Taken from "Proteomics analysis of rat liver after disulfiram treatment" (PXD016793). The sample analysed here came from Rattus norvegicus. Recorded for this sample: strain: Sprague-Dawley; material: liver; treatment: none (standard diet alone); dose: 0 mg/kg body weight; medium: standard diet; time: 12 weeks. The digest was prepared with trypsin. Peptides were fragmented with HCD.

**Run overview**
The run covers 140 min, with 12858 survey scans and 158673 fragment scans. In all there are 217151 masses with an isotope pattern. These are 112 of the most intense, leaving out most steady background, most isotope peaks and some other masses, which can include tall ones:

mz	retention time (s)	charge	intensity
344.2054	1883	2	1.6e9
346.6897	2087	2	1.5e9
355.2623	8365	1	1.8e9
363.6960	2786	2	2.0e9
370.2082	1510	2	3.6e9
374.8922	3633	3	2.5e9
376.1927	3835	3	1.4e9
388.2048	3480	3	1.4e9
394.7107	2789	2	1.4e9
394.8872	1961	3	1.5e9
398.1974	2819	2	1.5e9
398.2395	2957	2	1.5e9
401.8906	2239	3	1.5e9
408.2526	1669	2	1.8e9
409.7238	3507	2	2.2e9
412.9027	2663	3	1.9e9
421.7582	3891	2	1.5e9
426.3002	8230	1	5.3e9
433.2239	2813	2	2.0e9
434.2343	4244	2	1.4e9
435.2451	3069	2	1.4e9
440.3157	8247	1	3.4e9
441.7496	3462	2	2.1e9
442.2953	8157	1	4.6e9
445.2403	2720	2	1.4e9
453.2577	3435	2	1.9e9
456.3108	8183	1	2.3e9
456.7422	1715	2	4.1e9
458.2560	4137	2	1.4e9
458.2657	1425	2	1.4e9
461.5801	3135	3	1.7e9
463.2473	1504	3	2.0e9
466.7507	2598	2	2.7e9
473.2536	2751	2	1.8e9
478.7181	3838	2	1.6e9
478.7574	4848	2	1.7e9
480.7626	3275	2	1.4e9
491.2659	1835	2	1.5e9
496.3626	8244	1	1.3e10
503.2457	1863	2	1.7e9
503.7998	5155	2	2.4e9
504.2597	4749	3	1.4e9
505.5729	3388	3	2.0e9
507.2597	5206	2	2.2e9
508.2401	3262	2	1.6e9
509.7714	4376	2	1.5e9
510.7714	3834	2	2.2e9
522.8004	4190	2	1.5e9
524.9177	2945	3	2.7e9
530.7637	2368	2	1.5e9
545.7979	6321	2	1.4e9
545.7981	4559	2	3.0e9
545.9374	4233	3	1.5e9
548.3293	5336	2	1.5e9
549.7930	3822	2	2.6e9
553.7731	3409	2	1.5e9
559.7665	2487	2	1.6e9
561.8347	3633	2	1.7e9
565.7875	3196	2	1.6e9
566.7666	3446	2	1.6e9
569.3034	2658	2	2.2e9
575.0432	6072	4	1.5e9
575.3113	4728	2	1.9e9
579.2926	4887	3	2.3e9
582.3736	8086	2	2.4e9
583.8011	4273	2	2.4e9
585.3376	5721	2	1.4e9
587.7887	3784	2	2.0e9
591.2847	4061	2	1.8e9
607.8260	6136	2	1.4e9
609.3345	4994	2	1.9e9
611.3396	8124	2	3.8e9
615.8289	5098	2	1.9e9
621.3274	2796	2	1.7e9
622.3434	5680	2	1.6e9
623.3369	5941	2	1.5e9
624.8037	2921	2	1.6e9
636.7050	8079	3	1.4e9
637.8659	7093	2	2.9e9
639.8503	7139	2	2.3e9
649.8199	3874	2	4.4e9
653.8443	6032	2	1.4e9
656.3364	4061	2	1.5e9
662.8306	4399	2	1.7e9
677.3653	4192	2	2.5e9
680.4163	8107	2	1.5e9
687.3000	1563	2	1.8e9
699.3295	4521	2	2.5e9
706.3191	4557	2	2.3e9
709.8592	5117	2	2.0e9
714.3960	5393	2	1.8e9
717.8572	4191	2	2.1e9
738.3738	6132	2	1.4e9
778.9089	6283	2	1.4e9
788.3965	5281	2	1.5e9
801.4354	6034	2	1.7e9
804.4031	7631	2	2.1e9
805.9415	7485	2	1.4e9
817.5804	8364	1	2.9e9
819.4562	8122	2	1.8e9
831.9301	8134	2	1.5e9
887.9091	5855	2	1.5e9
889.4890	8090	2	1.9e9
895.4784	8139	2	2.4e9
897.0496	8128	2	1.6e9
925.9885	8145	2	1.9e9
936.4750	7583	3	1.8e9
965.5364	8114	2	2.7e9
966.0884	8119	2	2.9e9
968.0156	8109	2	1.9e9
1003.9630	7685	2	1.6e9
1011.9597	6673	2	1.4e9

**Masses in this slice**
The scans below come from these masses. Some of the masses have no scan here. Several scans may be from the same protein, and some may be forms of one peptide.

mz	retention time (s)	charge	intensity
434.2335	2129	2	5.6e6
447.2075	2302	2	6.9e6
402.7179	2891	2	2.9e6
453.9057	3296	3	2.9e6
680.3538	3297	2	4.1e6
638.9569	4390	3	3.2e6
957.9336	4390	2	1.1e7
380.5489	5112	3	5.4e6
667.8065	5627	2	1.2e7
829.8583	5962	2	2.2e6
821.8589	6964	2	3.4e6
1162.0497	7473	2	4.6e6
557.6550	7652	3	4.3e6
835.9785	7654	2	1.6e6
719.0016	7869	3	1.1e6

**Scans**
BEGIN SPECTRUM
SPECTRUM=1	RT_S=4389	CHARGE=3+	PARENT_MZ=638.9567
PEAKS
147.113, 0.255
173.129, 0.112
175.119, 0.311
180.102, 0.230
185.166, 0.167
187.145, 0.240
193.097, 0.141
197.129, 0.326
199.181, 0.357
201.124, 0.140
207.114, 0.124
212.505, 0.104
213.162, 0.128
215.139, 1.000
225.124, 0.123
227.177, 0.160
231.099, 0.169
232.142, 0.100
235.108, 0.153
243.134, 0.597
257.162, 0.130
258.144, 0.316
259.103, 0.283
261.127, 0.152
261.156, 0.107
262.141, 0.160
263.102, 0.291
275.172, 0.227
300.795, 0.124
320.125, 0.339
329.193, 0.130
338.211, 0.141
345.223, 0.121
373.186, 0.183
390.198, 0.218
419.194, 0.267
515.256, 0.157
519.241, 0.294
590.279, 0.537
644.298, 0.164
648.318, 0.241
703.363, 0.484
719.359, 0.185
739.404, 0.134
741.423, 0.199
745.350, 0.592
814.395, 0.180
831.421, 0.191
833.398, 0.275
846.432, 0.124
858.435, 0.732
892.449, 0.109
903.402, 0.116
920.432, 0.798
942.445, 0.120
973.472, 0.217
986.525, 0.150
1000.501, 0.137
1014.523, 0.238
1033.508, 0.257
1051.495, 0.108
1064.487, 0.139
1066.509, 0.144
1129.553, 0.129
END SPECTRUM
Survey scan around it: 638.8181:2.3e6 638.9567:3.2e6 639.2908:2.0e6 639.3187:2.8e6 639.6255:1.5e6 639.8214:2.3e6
Fragment annotation: 147.113: y1 +K, 275.172: y2 +Q, 390.198: y3 +D, 519.241: y4 +E, 590.279: y5 +A, 703.363: y6 +L, 831.421: y7 +Q, 1051.495: y9 +GY, 227.177: b2 +II, 257.162: y2-H2O, 258.144: y2-NH3, 814.395: y7-NH3, 1033.508: y9-H2O, 199.181: a2
Proposed peptides:
* IIC[Carbamidomethyl]SC[Carbamidomethyl]TEGYQLAEDQK | high

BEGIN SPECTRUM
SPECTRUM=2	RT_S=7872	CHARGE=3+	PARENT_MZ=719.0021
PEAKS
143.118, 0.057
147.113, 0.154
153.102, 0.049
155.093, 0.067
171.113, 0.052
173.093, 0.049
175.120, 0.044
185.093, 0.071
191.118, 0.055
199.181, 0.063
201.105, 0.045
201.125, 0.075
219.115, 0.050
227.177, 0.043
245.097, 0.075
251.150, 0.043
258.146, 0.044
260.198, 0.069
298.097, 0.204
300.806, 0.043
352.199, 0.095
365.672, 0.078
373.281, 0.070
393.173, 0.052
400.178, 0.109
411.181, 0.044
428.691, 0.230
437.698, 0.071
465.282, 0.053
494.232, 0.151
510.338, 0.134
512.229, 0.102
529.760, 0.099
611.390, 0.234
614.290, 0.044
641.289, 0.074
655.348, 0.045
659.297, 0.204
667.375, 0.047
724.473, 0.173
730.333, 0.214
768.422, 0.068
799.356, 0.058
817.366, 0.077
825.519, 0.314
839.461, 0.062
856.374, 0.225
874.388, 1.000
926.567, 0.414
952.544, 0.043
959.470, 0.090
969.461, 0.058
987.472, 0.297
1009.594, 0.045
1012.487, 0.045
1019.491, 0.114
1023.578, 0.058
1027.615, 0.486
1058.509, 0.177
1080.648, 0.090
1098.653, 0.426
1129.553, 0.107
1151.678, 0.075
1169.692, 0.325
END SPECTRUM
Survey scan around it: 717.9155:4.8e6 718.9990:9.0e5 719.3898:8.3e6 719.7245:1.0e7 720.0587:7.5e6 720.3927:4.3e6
Fragment annotation: -
Proposed peptides: not identified
A peptide near this m/z would explain some peaks: HC[Carbamidomethyl]LTFASGLAATTTITHLLK (3+, m/z 719.39): 147.113: y1, 260.198: y2, 298.097: b2, 373.281: y3, 411.181: b3, 510.338: y4, 512.229: b4, 611.390: y5, 659.297: b5, 724.473: y6, 730.333: b6, 817.366: b7, 825.519: y7, 874.388: b8, 926.567: y8, 987.472: b9, 1027.615: y9, 1058.509: b10, 1098.653: y10, 1129.553: b11, 1169.692: y11

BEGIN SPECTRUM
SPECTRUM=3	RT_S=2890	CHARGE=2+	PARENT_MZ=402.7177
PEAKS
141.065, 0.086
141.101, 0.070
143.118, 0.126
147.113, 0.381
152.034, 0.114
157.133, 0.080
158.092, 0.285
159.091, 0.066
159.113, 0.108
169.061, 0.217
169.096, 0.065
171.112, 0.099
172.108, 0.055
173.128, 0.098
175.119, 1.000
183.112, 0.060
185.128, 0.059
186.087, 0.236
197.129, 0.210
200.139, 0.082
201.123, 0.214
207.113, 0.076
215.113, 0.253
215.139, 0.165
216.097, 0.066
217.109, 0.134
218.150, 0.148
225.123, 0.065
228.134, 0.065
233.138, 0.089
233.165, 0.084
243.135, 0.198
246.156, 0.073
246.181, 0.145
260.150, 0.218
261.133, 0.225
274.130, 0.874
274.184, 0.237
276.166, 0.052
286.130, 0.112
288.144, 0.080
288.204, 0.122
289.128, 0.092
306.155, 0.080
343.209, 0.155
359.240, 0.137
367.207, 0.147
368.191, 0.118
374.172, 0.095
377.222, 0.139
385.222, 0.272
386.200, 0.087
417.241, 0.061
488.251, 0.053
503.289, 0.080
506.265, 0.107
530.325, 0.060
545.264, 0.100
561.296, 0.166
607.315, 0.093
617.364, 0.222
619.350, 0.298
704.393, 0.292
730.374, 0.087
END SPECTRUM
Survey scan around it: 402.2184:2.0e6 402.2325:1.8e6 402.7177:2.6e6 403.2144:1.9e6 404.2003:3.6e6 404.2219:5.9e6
Fragment annotation: 147.113: y1 +K, 246.181: y2 +V, 377.222: y3 +M, 506.265: y4 +E, 619.350: y5 +L, 186.087: b2 +GQ, 488.251: y4-H2O, 730.374: y6-NH3, 169.061: b2-NH3, 158.092: a2
Proposed peptides:
* GQLEMVK | high

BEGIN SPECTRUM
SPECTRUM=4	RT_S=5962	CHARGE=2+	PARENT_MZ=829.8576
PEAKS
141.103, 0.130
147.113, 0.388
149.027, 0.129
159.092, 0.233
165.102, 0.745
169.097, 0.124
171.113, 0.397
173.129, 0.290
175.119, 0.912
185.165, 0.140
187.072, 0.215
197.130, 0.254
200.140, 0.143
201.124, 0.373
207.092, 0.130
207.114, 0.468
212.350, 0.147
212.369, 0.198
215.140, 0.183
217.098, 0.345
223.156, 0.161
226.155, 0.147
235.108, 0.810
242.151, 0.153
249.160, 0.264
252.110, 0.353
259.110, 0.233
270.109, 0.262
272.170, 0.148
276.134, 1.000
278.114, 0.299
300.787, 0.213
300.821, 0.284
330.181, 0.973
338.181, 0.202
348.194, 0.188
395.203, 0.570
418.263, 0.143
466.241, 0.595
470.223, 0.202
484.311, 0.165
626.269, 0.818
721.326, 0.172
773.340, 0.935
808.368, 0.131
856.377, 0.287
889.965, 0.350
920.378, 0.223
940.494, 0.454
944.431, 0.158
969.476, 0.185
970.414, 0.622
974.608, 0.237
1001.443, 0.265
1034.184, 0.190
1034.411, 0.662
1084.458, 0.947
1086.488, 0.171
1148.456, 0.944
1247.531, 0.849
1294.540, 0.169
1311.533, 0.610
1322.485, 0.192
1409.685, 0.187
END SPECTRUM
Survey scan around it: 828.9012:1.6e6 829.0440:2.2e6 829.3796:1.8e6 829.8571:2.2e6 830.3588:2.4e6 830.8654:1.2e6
Fragment annotation: 175.119: y1 +R, 338.181: y2 +Y, 395.203: y3 +G, 466.241: y4 +A, 626.269: y5 +C[Carbamidomethyl], 773.340: y6 +F, 920.378: y7 +M[Oxidation], 1034.411: y8 +N, 1148.456: y9 +N, 1311.533: y10 +Y, 235.108: b2 +FS, 348.194: b3 +I, 856.377: y7-CH4SO, 970.414: y8-CH4SO, 1084.458: y9-CH4SO, 1247.531: y10-CH4SO, 217.098: b2-H2O, 330.181: b3-H2O, 721.326: b6-H2O, 207.114: a2, 173.129: int(SI-CO), 201.124: int(SI), 278.114: int(YN)
Proposed peptides:
* FSIYNNM[Oxidation]FC[Carbamidomethyl]AGYR | high

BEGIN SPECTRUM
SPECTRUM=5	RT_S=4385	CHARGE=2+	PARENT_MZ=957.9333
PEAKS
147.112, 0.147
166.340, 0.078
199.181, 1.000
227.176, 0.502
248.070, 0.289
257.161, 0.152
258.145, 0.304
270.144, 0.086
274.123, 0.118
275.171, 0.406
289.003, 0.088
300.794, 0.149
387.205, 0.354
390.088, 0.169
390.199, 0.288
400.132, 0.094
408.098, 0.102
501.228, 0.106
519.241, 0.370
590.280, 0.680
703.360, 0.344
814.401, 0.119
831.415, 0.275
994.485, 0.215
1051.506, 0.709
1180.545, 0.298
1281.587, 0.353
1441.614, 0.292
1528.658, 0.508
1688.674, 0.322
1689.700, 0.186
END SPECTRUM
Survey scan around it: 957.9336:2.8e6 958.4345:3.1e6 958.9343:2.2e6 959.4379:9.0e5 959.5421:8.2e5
The same neutral mass as scan 1, at another charge and at about the same time. Shared peaks include scan 1's y1, y2, y3, y4, y5, y6, y7 and y9.
Fragment annotation: 147.112: y1 +K, 275.171: y2 +Q, 390.199: y3 +D, 519.241: y4 +E, 590.280: y5 +A, 703.360: y6 +L, 831.415: y7 +Q, 994.485: y8 +Y, 1051.506: y9 +G, 1180.545: y10 +E, 1281.587: y11 +T, 1441.614: y12 +C[Carbamidomethyl], 1528.658: y13 +S, 1688.674: y14 +C[Carbamidomethyl], 227.176: b2 +II, 387.205: b3 +C[Carbamidomethyl], 257.161: y2-H2O, 258.145: y2-NH3, 501.228: y4-H2O, 814.401: y7-NH3, 199.181: a2, 248.070: int(C[Carbamidomethyl]S), 274.123: int(IC[Carbamidomethyl]), 390.088: int(C[Carbamidomethyl]SC[Carbamidomethyl]-H2O), 408.098: int(C[Carbamidomethyl]SC[Carbamidomethyl])
Proposed peptides:
* IIC[Carbamidomethyl]SC[Carbamidomethyl]TEGYQLAEDQK | high

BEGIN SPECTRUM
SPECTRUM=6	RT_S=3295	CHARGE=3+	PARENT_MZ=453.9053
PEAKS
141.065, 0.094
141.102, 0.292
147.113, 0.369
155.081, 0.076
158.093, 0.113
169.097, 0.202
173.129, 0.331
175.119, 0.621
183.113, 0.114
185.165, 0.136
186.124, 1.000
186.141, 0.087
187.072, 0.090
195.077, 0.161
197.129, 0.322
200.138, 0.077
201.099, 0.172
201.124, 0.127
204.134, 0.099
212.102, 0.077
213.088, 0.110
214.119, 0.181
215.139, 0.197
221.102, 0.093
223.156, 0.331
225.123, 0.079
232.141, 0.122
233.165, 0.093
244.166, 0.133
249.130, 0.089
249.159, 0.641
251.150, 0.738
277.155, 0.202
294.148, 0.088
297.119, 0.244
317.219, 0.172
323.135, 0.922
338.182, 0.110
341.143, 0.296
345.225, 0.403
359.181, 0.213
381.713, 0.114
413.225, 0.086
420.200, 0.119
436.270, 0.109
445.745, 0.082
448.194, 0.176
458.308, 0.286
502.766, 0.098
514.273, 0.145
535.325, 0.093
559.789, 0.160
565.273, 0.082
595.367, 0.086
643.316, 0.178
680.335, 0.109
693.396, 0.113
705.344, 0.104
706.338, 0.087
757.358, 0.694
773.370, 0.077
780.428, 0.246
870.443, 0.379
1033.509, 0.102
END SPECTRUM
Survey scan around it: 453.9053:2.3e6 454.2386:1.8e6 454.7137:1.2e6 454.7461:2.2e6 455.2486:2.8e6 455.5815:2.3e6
Fragment annotation: 175.119: y1 +R, 413.225: y3 +HT, 514.273: y4 +T, 643.316: y5 +E, 757.358: y6 +N, 870.443: y7 +I, 1033.509: y8 +Y, 214.119: b2 +NV, 158.093: y1-NH3, 249.130: y4-NH3++, 186.124: a2
Proposed peptides:
* NVIYINETHTR | high

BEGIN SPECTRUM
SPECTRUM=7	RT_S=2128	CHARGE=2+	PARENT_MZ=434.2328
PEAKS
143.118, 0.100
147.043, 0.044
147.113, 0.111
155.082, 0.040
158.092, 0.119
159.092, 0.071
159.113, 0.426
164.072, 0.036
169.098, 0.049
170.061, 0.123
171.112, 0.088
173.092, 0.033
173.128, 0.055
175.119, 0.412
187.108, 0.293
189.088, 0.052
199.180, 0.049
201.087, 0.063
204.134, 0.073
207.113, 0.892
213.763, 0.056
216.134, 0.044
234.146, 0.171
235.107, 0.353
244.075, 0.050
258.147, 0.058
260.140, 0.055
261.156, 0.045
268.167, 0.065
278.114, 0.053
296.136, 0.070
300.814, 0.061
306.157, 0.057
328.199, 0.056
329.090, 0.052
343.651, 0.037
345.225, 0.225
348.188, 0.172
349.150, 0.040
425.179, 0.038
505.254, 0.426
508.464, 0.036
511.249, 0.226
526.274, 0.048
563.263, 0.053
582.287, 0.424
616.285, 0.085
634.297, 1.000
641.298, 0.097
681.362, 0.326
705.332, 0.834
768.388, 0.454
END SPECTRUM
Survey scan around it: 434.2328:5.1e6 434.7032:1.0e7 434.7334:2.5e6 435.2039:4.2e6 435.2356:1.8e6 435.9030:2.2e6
Fragment annotation: 147.113: y1 +K, 234.146: y2 +S, 348.188: y3 +N, 511.249: y4 +Y, 582.287: y5 +A, 681.362: y6 +V, 768.388: y7 +S, 187.108: b2 +VS, 216.134: y2-H2O, 169.098: b2-H2O, 268.167: b3-H2O, 159.113: a2, 258.147: int(SVA), 349.150: int(AYN)
Proposed peptides:
* VSVAYNSK | high

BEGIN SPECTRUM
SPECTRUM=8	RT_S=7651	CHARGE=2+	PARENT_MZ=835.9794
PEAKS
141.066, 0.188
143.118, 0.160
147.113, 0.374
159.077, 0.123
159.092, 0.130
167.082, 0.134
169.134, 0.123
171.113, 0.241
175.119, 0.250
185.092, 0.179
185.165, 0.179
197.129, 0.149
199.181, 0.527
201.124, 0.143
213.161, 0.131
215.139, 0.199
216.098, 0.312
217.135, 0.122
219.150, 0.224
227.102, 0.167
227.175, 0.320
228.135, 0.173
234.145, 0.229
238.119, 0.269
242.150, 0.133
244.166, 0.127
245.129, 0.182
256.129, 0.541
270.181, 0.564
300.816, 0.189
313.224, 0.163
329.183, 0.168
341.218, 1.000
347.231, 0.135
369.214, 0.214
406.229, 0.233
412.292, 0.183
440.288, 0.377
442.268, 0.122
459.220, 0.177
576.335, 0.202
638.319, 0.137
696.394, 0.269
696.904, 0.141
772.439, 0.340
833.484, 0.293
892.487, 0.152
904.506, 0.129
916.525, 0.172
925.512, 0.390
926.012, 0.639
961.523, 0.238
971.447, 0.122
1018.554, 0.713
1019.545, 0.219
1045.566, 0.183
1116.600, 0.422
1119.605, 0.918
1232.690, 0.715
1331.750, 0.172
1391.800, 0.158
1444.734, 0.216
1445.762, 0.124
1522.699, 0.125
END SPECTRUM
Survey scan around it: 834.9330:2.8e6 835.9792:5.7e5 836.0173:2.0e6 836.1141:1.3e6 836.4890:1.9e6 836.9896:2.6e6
Fragment annotation: 147.113: y1 +K, 234.145: y2 +S, 406.229: y4 +TA, 916.525: y8, 1045.566: y9 +E, 1116.600: y10 +A, 227.175: b2 +LI, 442.268: b4 +TN, 892.487: b8, 199.181: a2
Proposed peptides:
* LITNLAEHILFTASK | high
Probable second peptide in the scan: GLVAVITGGASGLGLSTAK (2+, m/z 836.49): 171.113: b2, 270.181: b3, 341.218: b4, 440.288: b5, 576.335: y6, 904.506: y10, 1018.554: y12, 1119.605: y13, 1232.690: y14, 1331.750: y15

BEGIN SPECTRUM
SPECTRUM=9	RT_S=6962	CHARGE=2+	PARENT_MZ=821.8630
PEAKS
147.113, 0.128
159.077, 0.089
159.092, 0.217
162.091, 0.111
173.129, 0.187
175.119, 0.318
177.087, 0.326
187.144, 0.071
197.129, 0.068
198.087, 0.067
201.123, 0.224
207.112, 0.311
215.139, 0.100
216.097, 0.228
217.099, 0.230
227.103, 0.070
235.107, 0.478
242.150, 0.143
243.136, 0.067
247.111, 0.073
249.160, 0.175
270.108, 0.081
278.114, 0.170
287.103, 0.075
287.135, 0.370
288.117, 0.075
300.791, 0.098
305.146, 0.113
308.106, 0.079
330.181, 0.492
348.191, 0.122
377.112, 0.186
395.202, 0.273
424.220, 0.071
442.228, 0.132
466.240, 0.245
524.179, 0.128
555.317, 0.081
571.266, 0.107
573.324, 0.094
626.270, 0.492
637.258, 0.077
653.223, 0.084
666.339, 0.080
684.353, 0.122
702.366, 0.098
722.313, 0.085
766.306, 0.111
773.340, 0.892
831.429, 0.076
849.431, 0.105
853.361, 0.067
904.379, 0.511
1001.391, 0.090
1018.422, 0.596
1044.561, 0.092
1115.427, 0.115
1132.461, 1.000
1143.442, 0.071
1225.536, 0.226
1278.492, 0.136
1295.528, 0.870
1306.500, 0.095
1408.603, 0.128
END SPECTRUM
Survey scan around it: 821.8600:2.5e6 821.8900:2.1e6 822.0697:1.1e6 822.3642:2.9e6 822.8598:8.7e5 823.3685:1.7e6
Against scan 4, the neutral mass is about 15.99 Da lighter. Recurring here: that scan's b2, b3, y1, y3, y4, y5 and y6. Moved by the same mass: scan 4's y7 to 904.379, y8 to 1018.422, y9 to 1132.461, y10 to 1295.528.
Fragment annotation: 175.119: y1 +R, 395.202: y3 +GY, 466.240: y4 +A, 626.270: y5 +C[Carbamidomethyl], 773.340: y6 +F, 904.379: y7 +M, 1018.422: y8 +N, 1132.461: y9 +N, 1295.528: y10 +Y, 1408.603: y11 +I, 235.107: b2 +FS, 348.191: b3 +I, 1001.391: y8-NH3, 1278.492: y10-NH3, 217.099: b2-H2O, 330.181: b3-H2O, 722.313: b6-NH3, 853.361: b7-NH3, 207.112: a2, 173.129: int(SI-CO), 201.123: int(SI), 278.114: int(YN), 308.106: int(FC[Carbamidomethyl])
Proposed peptides:
* FSIYNNMFC[Carbamidomethyl]AGYR | high

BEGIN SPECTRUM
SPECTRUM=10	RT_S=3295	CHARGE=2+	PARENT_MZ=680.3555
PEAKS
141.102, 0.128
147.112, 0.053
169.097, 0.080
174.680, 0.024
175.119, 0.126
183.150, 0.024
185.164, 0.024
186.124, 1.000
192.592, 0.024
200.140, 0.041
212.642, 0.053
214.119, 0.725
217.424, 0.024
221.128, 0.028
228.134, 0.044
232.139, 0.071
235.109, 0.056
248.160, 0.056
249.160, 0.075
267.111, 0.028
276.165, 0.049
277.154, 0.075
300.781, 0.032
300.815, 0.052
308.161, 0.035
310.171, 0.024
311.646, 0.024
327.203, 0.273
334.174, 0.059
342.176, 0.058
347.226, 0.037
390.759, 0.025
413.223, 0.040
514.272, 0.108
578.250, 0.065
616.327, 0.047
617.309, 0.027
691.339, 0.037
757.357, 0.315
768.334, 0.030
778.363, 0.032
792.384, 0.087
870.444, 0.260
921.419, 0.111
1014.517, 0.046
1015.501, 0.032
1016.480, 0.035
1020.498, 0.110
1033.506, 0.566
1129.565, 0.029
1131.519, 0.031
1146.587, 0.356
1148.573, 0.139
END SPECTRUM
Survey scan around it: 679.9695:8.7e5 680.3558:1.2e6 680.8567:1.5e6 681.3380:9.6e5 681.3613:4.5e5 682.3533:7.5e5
The same neutral mass as scan 6, at another charge and at about the same time. The peaks in common include that scan's b2, y1, y3, y4, y6, y7 and y8.
Fragment annotation: 175.119: y1 +R, 276.165: y2 +T, 413.223: y3 +H, 514.272: y4 +T, 757.357: y6 +NE, 870.444: y7 +I, 1033.506: y8 +Y, 1146.587: y9 +I, 214.119: b2 +NV, 327.203: b3 +I, 1015.501: y8-H2O, 1016.480: y8-NH3, 1129.565: y9-NH3, 186.124: a2, 200.140: int(IN-CO), 228.134: int(IN), 249.160: int(IY-CO), 277.154: int(IY)
Proposed peptides:
* NVIYINETHTR | high

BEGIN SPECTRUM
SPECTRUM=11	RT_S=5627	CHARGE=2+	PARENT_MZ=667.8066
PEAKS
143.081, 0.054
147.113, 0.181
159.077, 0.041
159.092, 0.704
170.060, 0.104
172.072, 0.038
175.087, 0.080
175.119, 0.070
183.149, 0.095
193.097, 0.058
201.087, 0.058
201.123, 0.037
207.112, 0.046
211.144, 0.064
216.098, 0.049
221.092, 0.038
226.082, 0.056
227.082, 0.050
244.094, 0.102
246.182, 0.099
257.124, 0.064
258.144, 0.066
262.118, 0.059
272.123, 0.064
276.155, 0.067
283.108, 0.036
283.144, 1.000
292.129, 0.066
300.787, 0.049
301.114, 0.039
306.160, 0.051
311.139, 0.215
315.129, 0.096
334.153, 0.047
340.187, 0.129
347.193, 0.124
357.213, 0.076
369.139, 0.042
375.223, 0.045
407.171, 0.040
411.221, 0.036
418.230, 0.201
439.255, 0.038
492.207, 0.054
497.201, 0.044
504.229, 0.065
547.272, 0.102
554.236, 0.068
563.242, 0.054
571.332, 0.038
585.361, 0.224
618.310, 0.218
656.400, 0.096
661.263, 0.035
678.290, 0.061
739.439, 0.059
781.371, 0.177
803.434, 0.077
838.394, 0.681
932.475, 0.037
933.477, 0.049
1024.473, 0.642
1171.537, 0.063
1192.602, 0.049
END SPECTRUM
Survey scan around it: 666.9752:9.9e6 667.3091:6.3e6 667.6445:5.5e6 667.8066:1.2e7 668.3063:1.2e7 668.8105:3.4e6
Fragment annotation: 147.113: y1 +K, 276.155: y2 +E, 347.193: y3 +A, 418.230: y4 +A, 547.272: y5 +E, 618.310: y6 +A, 781.371: y7 +Y, 838.394: y8 +G, 1024.473: y9 +W, 1171.537: y10 +F, 311.139: b2 +YF, 554.236: b4 +WG, 258.144: y2-H2O, 504.229: y9-NH3++, 283.144: a2, 193.097: int(GY-CO), 201.087: int(AE), 221.092: int(GY), 272.123: int(AEA), 292.129: int(GYA), 306.160: int(FW-CO), 334.153: int(FW), 407.171: int(WGY), 159.092: W immonium
Proposed peptides:
* YFWGYAEAAEK | high
Probable second peptide in the scan: AANEAGYFNEEM[Oxidation]APIEVK (3+, m/z 666.98): 143.081: b2, 246.182: y2, 257.124: b3, 375.223: y3, 585.361: y5, 656.400: y6, 803.434: y7, 932.475: y8

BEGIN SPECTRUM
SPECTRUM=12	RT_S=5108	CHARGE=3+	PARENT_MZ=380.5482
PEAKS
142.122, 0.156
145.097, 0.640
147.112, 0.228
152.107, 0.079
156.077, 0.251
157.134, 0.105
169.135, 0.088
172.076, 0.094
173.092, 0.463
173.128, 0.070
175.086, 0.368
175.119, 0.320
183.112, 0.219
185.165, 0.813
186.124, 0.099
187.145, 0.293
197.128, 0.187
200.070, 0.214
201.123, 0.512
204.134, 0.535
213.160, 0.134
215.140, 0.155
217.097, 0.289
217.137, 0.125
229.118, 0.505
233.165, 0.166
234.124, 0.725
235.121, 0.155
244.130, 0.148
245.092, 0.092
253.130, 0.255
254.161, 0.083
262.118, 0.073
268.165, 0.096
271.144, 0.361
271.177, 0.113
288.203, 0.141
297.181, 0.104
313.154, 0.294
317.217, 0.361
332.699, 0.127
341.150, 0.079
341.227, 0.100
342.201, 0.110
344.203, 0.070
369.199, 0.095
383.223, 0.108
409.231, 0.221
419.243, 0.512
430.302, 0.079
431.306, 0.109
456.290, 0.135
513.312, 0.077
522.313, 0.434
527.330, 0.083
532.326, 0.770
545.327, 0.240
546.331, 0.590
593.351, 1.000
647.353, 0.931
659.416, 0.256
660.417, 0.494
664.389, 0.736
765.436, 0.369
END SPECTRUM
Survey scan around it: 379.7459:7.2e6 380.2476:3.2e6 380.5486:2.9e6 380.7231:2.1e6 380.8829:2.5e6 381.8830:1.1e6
Fragment annotation: -
Proposed peptides: none found

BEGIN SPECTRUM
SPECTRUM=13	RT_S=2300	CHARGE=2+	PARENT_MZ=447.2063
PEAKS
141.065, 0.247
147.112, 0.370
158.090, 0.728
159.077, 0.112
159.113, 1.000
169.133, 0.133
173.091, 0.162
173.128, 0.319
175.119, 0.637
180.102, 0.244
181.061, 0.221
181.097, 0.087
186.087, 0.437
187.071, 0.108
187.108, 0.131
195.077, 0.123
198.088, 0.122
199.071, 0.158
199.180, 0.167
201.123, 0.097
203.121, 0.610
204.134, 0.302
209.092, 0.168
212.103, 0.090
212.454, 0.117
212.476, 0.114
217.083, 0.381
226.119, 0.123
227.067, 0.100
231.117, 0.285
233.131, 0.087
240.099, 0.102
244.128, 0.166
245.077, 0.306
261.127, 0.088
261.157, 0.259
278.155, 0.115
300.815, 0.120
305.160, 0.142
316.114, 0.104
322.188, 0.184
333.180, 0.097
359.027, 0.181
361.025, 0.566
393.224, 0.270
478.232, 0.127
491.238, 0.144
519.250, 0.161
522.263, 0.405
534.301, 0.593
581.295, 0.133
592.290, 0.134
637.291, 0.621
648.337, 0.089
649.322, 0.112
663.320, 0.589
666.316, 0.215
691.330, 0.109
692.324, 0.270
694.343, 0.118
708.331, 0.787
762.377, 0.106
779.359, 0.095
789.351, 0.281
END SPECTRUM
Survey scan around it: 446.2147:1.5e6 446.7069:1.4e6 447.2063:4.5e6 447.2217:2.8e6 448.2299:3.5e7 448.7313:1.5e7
Fragment annotation: 175.119: y1 +R, 322.188: y2 +F, 393.224: y3 +A, 522.263: y4 +E, 637.291: y5 +D, 708.331: y6 +A, 779.359: y7 +A, 186.087: b2 +NA, 305.160: y2-NH3, 240.099: b3-NH3, 158.090: a2, 316.114: int(ADE)
Proposed peptides:
* NAADEAFR | fairly high

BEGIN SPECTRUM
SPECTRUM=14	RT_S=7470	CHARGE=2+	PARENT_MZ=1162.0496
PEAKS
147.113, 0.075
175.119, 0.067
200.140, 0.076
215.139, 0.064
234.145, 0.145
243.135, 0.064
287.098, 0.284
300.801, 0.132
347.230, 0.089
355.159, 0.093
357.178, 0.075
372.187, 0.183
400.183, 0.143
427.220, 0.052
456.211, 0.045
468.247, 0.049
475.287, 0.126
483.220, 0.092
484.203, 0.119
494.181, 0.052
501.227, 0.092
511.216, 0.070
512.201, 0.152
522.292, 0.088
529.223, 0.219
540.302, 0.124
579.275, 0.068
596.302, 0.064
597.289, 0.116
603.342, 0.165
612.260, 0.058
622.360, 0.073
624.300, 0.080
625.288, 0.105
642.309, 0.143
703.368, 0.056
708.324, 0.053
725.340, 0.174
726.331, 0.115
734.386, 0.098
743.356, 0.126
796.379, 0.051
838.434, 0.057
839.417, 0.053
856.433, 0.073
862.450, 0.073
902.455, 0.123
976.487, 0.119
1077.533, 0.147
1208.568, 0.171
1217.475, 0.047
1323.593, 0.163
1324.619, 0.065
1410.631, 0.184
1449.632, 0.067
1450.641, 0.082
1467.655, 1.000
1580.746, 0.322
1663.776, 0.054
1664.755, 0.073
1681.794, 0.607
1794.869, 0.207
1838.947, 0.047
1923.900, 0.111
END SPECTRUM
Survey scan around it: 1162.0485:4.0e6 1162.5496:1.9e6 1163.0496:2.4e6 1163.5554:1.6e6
Fragment annotation: -
Proposed peptides: none found

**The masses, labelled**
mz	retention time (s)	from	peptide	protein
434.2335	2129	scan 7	VSVAYNSK	F9
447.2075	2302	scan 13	NAADEAFR	Gpam
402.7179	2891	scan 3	GQLEMVK	Gpam
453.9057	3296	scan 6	NVIYINETHTR	Gpam
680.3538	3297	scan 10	NVIYINETHTR	Gpam
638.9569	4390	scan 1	IIC[Carbamidomethyl]SC[Carbamidomethyl]TEGYQLAEDQK	F9
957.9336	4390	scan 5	IIC[Carbamidomethyl]SC[Carbamidomethyl]TEGYQLAEDQK	F9
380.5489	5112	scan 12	unknown	-
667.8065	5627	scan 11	YFWGYAEAAEK	Mgst2
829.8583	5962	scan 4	FSIYNNM[Oxidation]FC[Carbamidomethyl]AGYR	F9
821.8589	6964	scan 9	FSIYNNMFC[Carbamidomethyl]AGYR	F9
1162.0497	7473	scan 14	unknown	-
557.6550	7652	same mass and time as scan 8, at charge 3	LITNLAEHILFTASK	a variant or close relative of Gpam
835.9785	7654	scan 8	LITNLAEHILFTASK	a variant or close relative of Gpam
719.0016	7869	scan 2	unknown	-

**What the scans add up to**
- Scans 1, 4, 5, 7 and 9: 3 peptides of Coagulation factor IX (F9, P16296). These scans cover residues 146-161, 174-181 and 389-401 of its 462 residues.
- Scans 3, 6, 8, 10 and 13: 4 peptides of Glycerol-3-phosphate acyltransferase 1, mitochondrial (Gpam, P97564) or of its close relatives.